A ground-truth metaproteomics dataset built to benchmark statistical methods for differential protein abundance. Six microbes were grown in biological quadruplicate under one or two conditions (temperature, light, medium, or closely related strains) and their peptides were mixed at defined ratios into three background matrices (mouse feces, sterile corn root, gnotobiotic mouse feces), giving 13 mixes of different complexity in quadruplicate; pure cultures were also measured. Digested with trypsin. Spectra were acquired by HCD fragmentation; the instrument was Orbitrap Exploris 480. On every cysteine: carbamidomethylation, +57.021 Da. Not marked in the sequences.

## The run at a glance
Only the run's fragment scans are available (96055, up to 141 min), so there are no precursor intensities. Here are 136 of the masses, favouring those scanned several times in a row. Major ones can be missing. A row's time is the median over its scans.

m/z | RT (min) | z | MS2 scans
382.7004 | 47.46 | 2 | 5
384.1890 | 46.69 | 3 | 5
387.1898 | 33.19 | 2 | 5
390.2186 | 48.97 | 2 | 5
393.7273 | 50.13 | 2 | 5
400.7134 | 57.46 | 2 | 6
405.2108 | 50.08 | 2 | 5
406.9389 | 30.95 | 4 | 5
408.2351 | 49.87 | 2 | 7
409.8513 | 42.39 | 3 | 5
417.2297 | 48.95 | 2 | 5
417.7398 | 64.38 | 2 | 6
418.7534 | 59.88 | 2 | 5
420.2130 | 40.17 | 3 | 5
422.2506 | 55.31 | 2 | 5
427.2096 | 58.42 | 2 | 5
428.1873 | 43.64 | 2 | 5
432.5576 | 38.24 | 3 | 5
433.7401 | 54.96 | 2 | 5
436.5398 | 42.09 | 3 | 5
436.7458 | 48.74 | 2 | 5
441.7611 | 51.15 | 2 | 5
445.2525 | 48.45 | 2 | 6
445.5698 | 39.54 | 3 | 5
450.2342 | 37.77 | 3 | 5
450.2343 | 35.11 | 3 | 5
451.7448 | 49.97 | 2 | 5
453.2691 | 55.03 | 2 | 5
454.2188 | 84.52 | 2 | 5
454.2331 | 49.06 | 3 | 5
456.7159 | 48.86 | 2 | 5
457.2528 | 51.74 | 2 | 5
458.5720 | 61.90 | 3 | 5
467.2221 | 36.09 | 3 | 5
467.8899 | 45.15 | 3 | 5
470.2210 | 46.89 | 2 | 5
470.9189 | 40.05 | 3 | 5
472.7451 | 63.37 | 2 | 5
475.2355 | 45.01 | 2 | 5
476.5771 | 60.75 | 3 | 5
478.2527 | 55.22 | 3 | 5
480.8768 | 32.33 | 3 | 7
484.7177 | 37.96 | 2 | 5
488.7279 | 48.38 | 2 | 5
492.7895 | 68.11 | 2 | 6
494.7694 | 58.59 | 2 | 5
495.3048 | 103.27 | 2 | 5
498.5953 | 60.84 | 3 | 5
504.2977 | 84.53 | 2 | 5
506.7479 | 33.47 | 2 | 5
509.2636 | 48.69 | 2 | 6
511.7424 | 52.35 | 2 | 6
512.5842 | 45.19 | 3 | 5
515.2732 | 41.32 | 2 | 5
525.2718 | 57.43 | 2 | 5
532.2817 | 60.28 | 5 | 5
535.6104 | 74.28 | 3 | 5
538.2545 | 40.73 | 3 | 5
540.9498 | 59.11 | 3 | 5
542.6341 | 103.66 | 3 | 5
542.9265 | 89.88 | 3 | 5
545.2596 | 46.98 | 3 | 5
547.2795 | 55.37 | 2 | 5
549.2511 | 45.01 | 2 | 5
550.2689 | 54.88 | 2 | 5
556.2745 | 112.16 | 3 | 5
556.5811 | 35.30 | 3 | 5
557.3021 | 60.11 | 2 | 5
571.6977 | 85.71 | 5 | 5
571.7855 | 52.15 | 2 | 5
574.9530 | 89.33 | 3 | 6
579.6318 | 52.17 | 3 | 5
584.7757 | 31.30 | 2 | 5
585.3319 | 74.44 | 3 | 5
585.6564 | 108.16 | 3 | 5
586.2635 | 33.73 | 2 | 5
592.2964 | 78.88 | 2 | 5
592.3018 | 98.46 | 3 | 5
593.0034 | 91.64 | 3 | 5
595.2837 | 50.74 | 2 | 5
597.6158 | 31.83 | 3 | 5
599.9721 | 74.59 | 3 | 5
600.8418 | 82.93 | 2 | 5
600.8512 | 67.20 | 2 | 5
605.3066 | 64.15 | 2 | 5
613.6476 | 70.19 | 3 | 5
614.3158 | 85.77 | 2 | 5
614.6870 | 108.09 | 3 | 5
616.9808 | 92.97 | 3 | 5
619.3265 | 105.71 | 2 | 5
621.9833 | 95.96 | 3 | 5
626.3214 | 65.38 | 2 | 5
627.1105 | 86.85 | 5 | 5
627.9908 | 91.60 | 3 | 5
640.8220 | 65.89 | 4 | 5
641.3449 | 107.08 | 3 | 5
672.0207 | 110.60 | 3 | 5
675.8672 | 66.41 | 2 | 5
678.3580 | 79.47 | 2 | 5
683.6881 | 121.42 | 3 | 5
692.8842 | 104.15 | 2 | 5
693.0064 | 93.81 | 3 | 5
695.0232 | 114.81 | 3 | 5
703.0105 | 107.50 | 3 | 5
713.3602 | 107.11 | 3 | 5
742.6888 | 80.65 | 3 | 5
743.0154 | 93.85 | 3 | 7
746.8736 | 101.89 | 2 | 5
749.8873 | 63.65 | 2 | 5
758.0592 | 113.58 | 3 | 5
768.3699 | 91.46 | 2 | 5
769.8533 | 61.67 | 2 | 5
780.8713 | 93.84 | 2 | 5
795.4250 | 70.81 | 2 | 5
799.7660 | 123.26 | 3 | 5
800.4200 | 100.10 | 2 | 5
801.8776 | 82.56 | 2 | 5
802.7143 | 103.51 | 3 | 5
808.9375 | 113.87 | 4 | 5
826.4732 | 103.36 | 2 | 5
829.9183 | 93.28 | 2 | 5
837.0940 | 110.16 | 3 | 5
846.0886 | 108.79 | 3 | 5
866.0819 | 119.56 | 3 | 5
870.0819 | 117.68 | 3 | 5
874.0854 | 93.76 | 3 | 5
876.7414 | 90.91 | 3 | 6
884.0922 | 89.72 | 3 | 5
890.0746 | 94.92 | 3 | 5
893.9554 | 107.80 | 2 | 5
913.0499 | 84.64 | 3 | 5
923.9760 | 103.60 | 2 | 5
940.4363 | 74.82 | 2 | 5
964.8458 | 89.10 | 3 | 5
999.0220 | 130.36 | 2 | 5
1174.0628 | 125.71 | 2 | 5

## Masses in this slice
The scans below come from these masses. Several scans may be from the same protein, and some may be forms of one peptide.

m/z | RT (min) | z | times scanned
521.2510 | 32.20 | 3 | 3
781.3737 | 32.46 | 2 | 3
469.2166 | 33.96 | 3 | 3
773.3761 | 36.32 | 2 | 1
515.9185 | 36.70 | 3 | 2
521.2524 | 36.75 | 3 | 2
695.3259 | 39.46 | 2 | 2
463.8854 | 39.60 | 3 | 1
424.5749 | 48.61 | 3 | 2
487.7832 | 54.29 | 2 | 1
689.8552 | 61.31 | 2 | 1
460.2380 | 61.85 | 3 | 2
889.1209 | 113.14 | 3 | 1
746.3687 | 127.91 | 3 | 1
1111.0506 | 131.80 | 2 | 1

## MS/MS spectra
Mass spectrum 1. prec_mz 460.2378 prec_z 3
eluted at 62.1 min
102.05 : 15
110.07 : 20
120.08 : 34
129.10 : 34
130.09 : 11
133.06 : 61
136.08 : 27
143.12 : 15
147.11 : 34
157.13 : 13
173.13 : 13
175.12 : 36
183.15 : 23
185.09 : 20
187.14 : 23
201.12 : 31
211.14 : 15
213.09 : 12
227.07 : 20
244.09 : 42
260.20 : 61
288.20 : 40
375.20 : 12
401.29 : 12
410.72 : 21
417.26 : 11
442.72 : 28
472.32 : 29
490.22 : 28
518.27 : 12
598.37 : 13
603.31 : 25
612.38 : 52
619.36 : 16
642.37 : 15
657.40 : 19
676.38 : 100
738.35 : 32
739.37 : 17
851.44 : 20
ID: ETSPLIGYYHAK
Match probability: 90%
Close rivals: none in contention
Source protein: Adenylate kinase (adk1, Q1MIC0, Rhizobium johnstonii)
Peak assignments: {"a1": 102.05, "Imm-H": 110.07, "y1-H2O": 129.10, "y1-NH3": 130.09, "Imm-Y": 136.08, "y1": 147.11, "y2-NH3": 201.12, "b2-H2O": 213.09, "y4": 518.27, "y6": 738.35, "y7": 851.44}

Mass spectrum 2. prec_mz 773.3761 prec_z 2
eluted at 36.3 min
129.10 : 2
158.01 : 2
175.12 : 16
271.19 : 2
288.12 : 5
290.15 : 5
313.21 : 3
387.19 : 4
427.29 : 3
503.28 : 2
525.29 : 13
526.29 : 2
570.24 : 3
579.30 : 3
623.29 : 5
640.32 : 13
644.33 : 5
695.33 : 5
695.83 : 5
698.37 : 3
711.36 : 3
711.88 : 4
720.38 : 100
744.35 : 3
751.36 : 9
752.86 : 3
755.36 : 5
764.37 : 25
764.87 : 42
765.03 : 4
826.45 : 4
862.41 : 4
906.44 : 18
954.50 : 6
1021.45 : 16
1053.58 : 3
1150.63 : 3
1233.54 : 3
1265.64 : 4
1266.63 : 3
ID: RRPDDTPETMTAR
Match probability: 99%
Close rivals: none in contention
Source protein: Adenylate kinase (adk1, Q1MIC0, Rhizobium johnstonii)
Peak assignments: {"y1": 175.12, "b2": 313.21, "b4": 525.29, "y5": 579.30, "b5-NH3": 623.29, "b5": 640.32, "y12++": 695.33, "y12++ iso1": 695.83, "precursor-H2O++": 764.37, "precursor-NH3++": 764.87, "y8": 906.44, "y9": 1021.45, "y11": 1233.54}

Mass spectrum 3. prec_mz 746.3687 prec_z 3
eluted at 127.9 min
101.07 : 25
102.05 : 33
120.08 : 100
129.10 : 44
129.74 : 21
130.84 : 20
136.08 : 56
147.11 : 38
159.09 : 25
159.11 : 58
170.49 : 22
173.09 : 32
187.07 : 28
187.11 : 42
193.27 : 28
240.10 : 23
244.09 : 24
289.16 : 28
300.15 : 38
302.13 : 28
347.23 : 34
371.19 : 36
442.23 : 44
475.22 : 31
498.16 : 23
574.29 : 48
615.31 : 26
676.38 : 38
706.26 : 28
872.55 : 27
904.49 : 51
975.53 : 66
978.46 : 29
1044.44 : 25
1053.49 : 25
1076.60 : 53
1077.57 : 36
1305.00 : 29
ID: SVDGM[+15.9949]AEIDQVTAEVESILSK
Match probability: 90%
Close rivals: none in contention
Source protein: Adenylate kinase (adk1, Q1MIC0, Rhizobium johnstonii)
Peak assignments: {"Imm-Q": 101.07, "Imm-E": 102.05, "y1-H2O": 129.10, "y1": 147.11, "a2": 159.11, "b2": 187.11, "int(AEV)": 300.15, "b3": 302.13, "y3": 347.23, "y6": 676.38, "b7": 706.26, "y8": 904.49, "y9": 975.53, "b10-H2O": 1044.44, "y10": 1076.60}

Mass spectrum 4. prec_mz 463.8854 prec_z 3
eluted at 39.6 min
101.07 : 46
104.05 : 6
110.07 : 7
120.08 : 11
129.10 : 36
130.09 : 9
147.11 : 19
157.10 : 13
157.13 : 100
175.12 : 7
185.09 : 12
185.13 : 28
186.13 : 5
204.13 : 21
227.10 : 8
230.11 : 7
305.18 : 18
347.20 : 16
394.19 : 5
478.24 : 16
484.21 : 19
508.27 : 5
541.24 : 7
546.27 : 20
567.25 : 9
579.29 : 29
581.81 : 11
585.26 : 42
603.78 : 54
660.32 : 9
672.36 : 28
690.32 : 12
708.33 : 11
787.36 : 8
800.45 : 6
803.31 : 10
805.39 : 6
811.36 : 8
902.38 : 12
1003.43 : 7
Relative to scan 2, the neutral mass is about 156.10 Da lighter. Shared peaks include that scan's y1 and y5. Shifted by that mass: that scan's b5 to 484.21 (b4 here).
ID: RPDDTPETMTAR
Match probability: 99%
Close rivals: none in contention
Source protein: Adenylate kinase (adk1, Q1MIC0, Rhizobium johnstonii)
Peak assignments: {"Imm-M": 104.05, "y1": 175.12, "y3": 347.20, "y7-H2O++": 394.19, "y4": 478.24, "b4": 484.21, "b5-H2O": 567.25, "y5": 579.29, "b5": 585.26, "y6-H2O": 690.32, "y6": 708.33, "y7": 805.39, "b7": 811.36}

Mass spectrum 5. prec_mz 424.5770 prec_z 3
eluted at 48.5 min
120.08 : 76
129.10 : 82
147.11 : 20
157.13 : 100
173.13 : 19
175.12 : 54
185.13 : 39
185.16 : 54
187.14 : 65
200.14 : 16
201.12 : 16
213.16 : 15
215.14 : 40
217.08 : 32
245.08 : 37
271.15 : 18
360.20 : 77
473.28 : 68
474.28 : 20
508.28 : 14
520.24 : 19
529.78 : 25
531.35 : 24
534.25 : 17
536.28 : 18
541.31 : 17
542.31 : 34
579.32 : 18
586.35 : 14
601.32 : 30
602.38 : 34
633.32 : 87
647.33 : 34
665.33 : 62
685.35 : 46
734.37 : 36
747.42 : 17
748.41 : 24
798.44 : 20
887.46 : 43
ID: IAAKGDELLANR at M+1
Match probability: 99%
Close rivals: none in contention
Source protein: phosphoglycolate phosphatase (gph, Q1MKV4, Rhizobium johnstonii)
Peak assignments: {"a2": 157.13, "y1": 175.12, "b2": 185.13, "y3": 360.20, "y4": 473.28, "y9++": 508.28, "y11++": 579.32, "b7": 685.35, "y8": 887.46}

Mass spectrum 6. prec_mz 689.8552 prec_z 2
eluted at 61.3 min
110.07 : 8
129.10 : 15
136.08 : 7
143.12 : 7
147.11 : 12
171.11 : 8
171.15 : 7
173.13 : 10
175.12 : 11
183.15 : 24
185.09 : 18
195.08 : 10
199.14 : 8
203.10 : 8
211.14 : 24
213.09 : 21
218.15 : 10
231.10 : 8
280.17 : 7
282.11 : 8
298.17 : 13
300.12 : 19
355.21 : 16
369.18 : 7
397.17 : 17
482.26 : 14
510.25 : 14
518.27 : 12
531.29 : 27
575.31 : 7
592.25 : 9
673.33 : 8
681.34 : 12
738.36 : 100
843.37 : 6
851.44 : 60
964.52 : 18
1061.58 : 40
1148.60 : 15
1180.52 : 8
Same neutral mass as scan 1, in a different charge state. Shared peaks include scan 1's y1, y4, y6 and y7.
ID: ETSPLIGYYHAK
Match probability: 99%
Close rivals: none in contention
Source protein: Adenylate kinase (adk1, Q1MIC0, Rhizobium johnstonii)
Peak assignments: {"Imm-H": 110.07, "y1-H2O": 129.10, "Imm-Y": 136.08, "int(IG-CO)": 143.12, "y1": 147.11, "int(IG)": 171.11, "int(PL-CO)": 183.15, "int(SP)": 185.09, "a2": 203.10, "int(PL)": 211.14, "b2-H2O": 213.09, "y2": 218.15, "b2": 231.10, "int(SPL-H2O)": 280.17, "int(SPL)": 298.17, "b3-H2O": 300.12, "y3": 355.21, "b4-H2O": 397.17, "b5-H2O": 510.25, "y4": 518.27, "y9++": 531.29, "y5": 681.34, "y6": 738.36, "y7": 851.44, "y8": 964.52, "y9": 1061.58, "y10": 1148.60}

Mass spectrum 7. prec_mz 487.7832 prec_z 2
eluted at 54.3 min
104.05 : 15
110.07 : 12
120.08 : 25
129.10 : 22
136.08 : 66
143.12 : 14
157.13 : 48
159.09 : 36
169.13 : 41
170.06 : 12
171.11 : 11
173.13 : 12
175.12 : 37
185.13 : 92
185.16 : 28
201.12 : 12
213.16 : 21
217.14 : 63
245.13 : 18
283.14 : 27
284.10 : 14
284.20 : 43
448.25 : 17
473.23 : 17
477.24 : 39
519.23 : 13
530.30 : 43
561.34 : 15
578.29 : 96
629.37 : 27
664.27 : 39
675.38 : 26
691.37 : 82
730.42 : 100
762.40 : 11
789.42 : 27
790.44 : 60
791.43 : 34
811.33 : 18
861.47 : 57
ID: IAVLTGTGSR
Match probability: 99%
Close rivals: none in contention
Source protein: phosphoglycolate phosphatase (gph, Q1MKV4, Rhizobium johnstonii)
Peak assignments: {"a2": 157.13, "y1": 175.12, "b2": 185.13, "b3": 284.20, "y5": 477.24, "y6": 578.29, "y7": 691.37, "y8": 790.44, "y9": 861.47}

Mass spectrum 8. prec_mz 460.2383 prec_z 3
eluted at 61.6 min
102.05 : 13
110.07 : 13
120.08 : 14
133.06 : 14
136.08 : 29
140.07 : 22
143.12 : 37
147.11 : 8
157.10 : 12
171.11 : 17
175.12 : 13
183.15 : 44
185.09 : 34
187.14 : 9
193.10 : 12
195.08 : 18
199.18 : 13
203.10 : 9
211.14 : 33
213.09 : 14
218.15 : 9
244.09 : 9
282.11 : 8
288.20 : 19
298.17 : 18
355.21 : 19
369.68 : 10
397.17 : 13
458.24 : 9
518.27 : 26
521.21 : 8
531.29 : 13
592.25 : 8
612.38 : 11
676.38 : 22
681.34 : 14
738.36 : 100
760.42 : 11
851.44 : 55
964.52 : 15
The same precursor as scan 1 and at about the same time. The peaks in common include that scan's y1, y4, y6 and y7.
ID: ETSPLIGYYHAK
Match probability: 99%
Close rivals: none in contention
Source protein: Adenylate kinase (adk1, Q1MIC0, Rhizobium johnstonii)
Peak assignments: {"a1": 102.05, "Imm-H": 110.07, "Imm-Y": 136.08, "int(IG-CO)": 143.12, "y1": 147.11, "int(SP-CO)": 157.10, "int(IG)": 171.11, "int(PL-CO)": 183.15, "int(SP)": 185.09, "a2": 203.10, "int(PL)": 211.14, "b2-H2O": 213.09, "y2": 218.15, "int(SPL)": 298.17, "y3": 355.21, "y6++": 369.68, "b4-H2O": 397.17, "y4": 518.27, "int(GYYH)": 521.21, "y9++": 531.29, "y5": 681.34, "y6": 738.36, "y7": 851.44, "y8": 964.52}

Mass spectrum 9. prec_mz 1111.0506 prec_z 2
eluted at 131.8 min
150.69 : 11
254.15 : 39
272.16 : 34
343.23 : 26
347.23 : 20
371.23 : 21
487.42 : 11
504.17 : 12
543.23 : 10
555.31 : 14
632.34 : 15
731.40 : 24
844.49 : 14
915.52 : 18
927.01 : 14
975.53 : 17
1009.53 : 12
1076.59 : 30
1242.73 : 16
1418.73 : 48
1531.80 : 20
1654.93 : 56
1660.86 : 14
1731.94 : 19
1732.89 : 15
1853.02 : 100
Relative to scan 3, this peptide measures about 16.00 Da lighter. Shared peaks include that scan's y3, y9 and y10.
ID: SVDGMAEIDQVTAEVESILSK
Match probability: 90%
Close rivals: none in contention
Source protein: Adenylate kinase (adk1, Q1MIC0, Rhizobium johnstonii)
Peak assignments: {"int(VTA-H2O)": 254.15, "int(VTA)": 272.16, "y3": 347.23, "b6-H2O": 543.23, "y9": 975.53, "y10": 1076.59, "y13": 1418.73, "y14": 1531.80, "y15": 1660.86}

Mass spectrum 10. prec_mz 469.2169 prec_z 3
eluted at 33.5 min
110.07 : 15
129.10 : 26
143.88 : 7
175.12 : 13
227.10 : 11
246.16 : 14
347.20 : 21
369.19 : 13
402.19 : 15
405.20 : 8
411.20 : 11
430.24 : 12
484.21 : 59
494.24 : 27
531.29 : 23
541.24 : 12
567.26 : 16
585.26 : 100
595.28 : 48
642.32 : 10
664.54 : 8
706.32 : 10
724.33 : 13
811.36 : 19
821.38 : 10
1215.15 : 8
Relative to scan 4, this peptide measures about 15.99 Da heavier. Shared peaks include scan 4's b4, b5, b7, y1 and y3. Moved by the same mass: scan 4's y4 to 494.24, y5 to 595.28, y6 to 724.33, y7 to 821.38.
ID: RPDDTPETM[+15.9949]TAR
Match probability: 99%
Close rivals: none in contention
Source protein: Adenylate kinase (adk1, Q1MIC0, Rhizobium johnstonii)
Peak assignments: {"y1": 175.12, "int(PE)": 227.10, "y2": 246.16, "y3": 347.20, "b3": 369.19, "y7-H2O++": 402.19, "y7++": 411.20, "y4-CH4SO": 430.24, "b4": 484.21, "y4": 494.24, "y5-CH4SO": 531.29, "b5-H2O": 567.26, "b5": 585.26, "y5": 595.28, "y6-H2O": 706.32, "y6": 724.33, "b7": 811.36, "y7": 821.38}

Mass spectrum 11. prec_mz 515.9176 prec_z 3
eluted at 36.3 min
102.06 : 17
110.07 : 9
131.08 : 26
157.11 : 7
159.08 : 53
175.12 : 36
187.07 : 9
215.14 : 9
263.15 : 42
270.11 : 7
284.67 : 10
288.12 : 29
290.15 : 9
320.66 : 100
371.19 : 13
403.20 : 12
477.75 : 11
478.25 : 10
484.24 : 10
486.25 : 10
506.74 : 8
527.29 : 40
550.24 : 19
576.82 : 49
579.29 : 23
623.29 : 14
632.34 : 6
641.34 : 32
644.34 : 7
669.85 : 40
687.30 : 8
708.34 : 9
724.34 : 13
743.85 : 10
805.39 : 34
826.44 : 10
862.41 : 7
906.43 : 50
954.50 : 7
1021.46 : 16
Same neutral mass as scan 2, in a different charge state and at about the same time. Shared peaks include that scan's y1, y5, y8 and y9.
ID: RRPDDTPETMTAR
Match probability: 99%
Close rivals: none in contention
Source protein: Adenylate kinase (adk1, Q1MIC0, Rhizobium johnstonii)
Peak assignments: {"Imm-E": 102.06, "b2++": 157.11, "y1": 175.12, "b4++": 263.15, "y5++": 290.15, "b5++": 320.66, "b6++": 371.19, "y7++": 403.20, "y4": 478.25, "b8++": 484.24, "y5": 579.29, "b5-NH3": 623.29, "y6": 708.34, "b6-NH3": 724.34, "y7": 805.39, "y8": 906.43, "y9": 1021.46}

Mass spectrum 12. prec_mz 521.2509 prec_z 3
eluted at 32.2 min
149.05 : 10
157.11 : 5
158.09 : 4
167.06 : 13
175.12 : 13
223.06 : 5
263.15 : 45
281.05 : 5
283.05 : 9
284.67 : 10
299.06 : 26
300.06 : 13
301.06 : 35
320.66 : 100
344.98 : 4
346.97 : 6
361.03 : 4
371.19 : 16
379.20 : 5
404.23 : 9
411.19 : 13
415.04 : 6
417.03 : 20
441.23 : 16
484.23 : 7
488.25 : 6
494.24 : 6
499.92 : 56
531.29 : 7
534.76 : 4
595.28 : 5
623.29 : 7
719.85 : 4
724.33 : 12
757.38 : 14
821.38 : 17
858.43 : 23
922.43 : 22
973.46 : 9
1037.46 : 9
Relative to scan 2, the neutral mass is about 15.99 Da heavier. Recurring here: that scan's y1. Shifted by that mass: that scan's y5 to 595.28, y8 to 922.43, y9 to 1037.46.
ID: RRPDDTPETM[+15.9949]TAR
Match probability: 99%
Close rivals: none in contention
Source protein: Adenylate kinase (adk1, Q1MIC0, Rhizobium johnstonii)
Peak assignments: {"b2++": 157.11, "y1-NH3": 158.09, "y1": 175.12, "b4++": 263.15, "b5++": 320.66, "b6++": 371.19, "y7-CH4SO++": 379.20, "y7++": 411.19, "b8++": 484.23, "y4": 494.24, "precursor-CH4SO+++": 499.92, "y5-CH4SO": 531.29, "b9++": 534.76, "y5": 595.28, "b5-NH3": 623.29, "y6": 724.33, "y7-CH4SO": 757.38, "y7": 821.38, "y8-CH4SO": 858.43, "y8": 922.43, "y9-CH4SO": 973.46, "y9": 1037.46}

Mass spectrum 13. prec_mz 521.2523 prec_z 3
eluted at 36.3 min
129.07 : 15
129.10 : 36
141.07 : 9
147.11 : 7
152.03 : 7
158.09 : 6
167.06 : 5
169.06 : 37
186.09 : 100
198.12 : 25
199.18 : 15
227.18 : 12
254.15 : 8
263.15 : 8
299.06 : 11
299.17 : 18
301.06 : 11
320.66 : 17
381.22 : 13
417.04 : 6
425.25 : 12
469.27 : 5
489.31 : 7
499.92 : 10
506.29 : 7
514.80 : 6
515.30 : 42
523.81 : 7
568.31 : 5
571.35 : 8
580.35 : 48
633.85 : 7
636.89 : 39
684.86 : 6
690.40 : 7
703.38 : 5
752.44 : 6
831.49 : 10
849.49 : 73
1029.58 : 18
ID: RRPDDTPETM[+15.9949]TAR
Match probability: 60%
Close rivals: none in contention
Source protein: Adenylate kinase (adk1, Q1MIC0, Rhizobium johnstonii), if the peptide is right
Peak assignments: {"y1-NH3": 158.09, "b4++": 263.15, "b5++": 320.66, "precursor-CH4SO+++": 499.92}

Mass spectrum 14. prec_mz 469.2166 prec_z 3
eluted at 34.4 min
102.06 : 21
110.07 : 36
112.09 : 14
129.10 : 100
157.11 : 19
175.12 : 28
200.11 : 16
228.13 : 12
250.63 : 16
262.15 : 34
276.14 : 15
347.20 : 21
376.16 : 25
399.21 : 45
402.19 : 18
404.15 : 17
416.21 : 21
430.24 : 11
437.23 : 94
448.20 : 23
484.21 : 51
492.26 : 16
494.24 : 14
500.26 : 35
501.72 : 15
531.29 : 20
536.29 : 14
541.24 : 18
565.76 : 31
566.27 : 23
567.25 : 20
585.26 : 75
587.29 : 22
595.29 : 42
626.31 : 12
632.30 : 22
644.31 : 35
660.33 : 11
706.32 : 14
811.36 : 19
Same precursor as scan 10. The peaks in common include scan 10's b4, b5, b7, y1, y3, y4 and y5.
ID: RPDDTPETM[+15.9949]TAR
Match probability: 99%
Close rivals: none in contention
Source protein: Adenylate kinase (adk1, Q1MIC0, Rhizobium johnstonii)
Peak assignments: {"Imm-E": 102.06, "Imm-R-NH3": 112.09, "y1-H2O": 157.11, "y1": 175.12, "y3": 347.20, "y7-H2O++": 402.19, "y4-CH4SO": 430.24, "b4": 484.21, "y4": 494.24, "y5-CH4SO": 531.29, "b5-H2O": 567.25, "b5": 585.26, "y5": 595.29, "y6-CH4SO": 660.33, "y6-H2O": 706.32, "b7": 811.36}
Probably mixed in: M[+15.9949]KLNEIKDNEGSTHSR [z=4] - y2 262.15, b2 276.14, y3 399.21, y4 500.26, y5 587.29, b5 632.30, y6 644.31

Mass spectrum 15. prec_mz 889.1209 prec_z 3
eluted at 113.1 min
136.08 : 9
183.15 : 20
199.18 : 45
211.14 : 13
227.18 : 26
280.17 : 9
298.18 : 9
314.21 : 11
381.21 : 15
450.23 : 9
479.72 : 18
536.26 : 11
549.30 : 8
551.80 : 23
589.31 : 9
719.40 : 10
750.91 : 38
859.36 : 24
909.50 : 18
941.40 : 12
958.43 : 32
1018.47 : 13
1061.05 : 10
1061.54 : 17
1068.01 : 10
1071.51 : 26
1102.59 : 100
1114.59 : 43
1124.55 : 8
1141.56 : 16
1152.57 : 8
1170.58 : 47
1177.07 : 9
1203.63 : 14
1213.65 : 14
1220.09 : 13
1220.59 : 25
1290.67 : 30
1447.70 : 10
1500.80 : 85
ID: LLSACGMDPVTGHIVPDSLLAAGNTR
Match probability: 90%
Close rivals: none in contention
Source protein: phosphoglycolate phosphatase (gph, Q1MKV4, Rhizobium johnstonii)
Peak assignments: {"a2": 199.18, "b2": 227.18, "int(PVT-H2O)": 280.17, "int(PVT)": 298.18, "b3": 314.21, "y6": 589.31, "y18++": 909.50, "y21++": 1061.05, "y11": 1114.59, "y12": 1213.65, "y24++": 1220.09, "y24++ iso1": 1220.59}

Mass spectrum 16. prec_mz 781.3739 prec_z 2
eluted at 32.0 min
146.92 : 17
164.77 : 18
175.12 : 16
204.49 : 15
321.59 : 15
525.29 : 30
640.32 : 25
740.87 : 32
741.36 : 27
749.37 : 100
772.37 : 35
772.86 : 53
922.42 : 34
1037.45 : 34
The same neutral mass as scan 12, at another charge and at about the same time. The peaks in common include scan 12's y1, y8 and y9.
ID: RRPDDTPETM[+15.9949]TAR
Match probability: 90%
Close rivals: none in contention
Source protein: Adenylate kinase (adk1, Q1MIC0, Rhizobium johnstonii)
Peak assignments: {"y1": 175.12, "b4": 525.29, "b5": 640.32, "b6": 741.36, "precursor-CH4SO++": 749.37, "precursor-H2O++": 772.37, "precursor-NH3++": 772.86, "y8": 922.42, "y9": 1037.45}

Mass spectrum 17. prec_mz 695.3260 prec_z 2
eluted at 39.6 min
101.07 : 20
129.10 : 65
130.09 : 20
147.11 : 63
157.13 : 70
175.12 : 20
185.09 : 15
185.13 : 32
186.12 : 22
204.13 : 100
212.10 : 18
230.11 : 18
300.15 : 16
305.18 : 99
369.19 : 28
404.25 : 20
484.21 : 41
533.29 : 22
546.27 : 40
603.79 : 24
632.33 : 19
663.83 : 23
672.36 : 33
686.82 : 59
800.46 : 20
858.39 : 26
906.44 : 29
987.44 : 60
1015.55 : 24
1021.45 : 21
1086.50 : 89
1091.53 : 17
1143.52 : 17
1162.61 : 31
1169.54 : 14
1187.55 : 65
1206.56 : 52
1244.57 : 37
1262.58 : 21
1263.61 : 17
Against scan 10, this peptide measures about 15.99 Da lighter. Recurring here: that scan's b3, b4 and y1.
ID: RPDDTPETMTAR
Match probability: 90%
Close rivals: none in contention
Source protein: Adenylate kinase (adk1, Q1MIC0, Rhizobium johnstonii)
Peak assignments: {"y1": 175.12, "b3": 369.19, "b4": 484.21, "precursor-NH3++": 686.82, "y8": 906.44, "y9": 1021.45}
Probably mixed in: ALDSAERDEVTGK [z=2] - y1 147.11, b2 185.13, y2 204.13, b3 300.15, y3 305.18, y4 404.25, b8 858.39, b9 987.44, b10 1086.50, y10 1091.53, b11 1187.55, y11 1206.56, b12 1244.57

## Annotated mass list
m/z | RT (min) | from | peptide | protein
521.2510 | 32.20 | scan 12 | RRPDDTPETM[+15.9949]TAR | adk1
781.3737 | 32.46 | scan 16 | RRPDDTPETM[+15.9949]TAR | adk1
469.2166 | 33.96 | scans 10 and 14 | RPDDTPETM[+15.9949]TAR | adk1
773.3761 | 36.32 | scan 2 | RRPDDTPETMTAR | adk1
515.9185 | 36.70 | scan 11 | RRPDDTPETMTAR | adk1
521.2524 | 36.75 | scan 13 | RRPDDTPETM[+15.9949]TAR (uncertain) | adk1, if the peptide is right
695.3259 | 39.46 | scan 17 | RPDDTPETMTAR | adk1
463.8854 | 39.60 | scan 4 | RPDDTPETMTAR | adk1
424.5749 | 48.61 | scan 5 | IAAKGDELLANR at M+1 | gph
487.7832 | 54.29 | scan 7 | IAVLTGTGSR | gph
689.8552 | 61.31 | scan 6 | ETSPLIGYYHAK | adk1
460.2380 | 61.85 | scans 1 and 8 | ETSPLIGYYHAK | adk1
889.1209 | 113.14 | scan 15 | LLSACGMDPVTGHIVPDSLLAAGNTR | gph
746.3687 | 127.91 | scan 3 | SVDGM[+15.9949]AEIDQVTAEVESILSK | adk1
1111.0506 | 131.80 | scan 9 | SVDGMAEIDQVTAEVESILSK | adk1

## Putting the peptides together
- Scans 1, 2, 3, 4, 6, 8, 9, 10, 11, 12, 14, 16 and 17: 4 peptides of Adenylate kinase (adk1, Q1MIC0, Rhizobium johnstonii). These scans cover residues 160-172, 179-190 and 195-215 of its 216 residues. Scan 13 may belong here too.
- Scans 5, 7 and 15: 3 peptides of phosphoglycolate phosphatase (gph, Q1MKV4, Rhizobium johnstonii). These scans cover residues 35-72 and 204-213 of its 240 residues.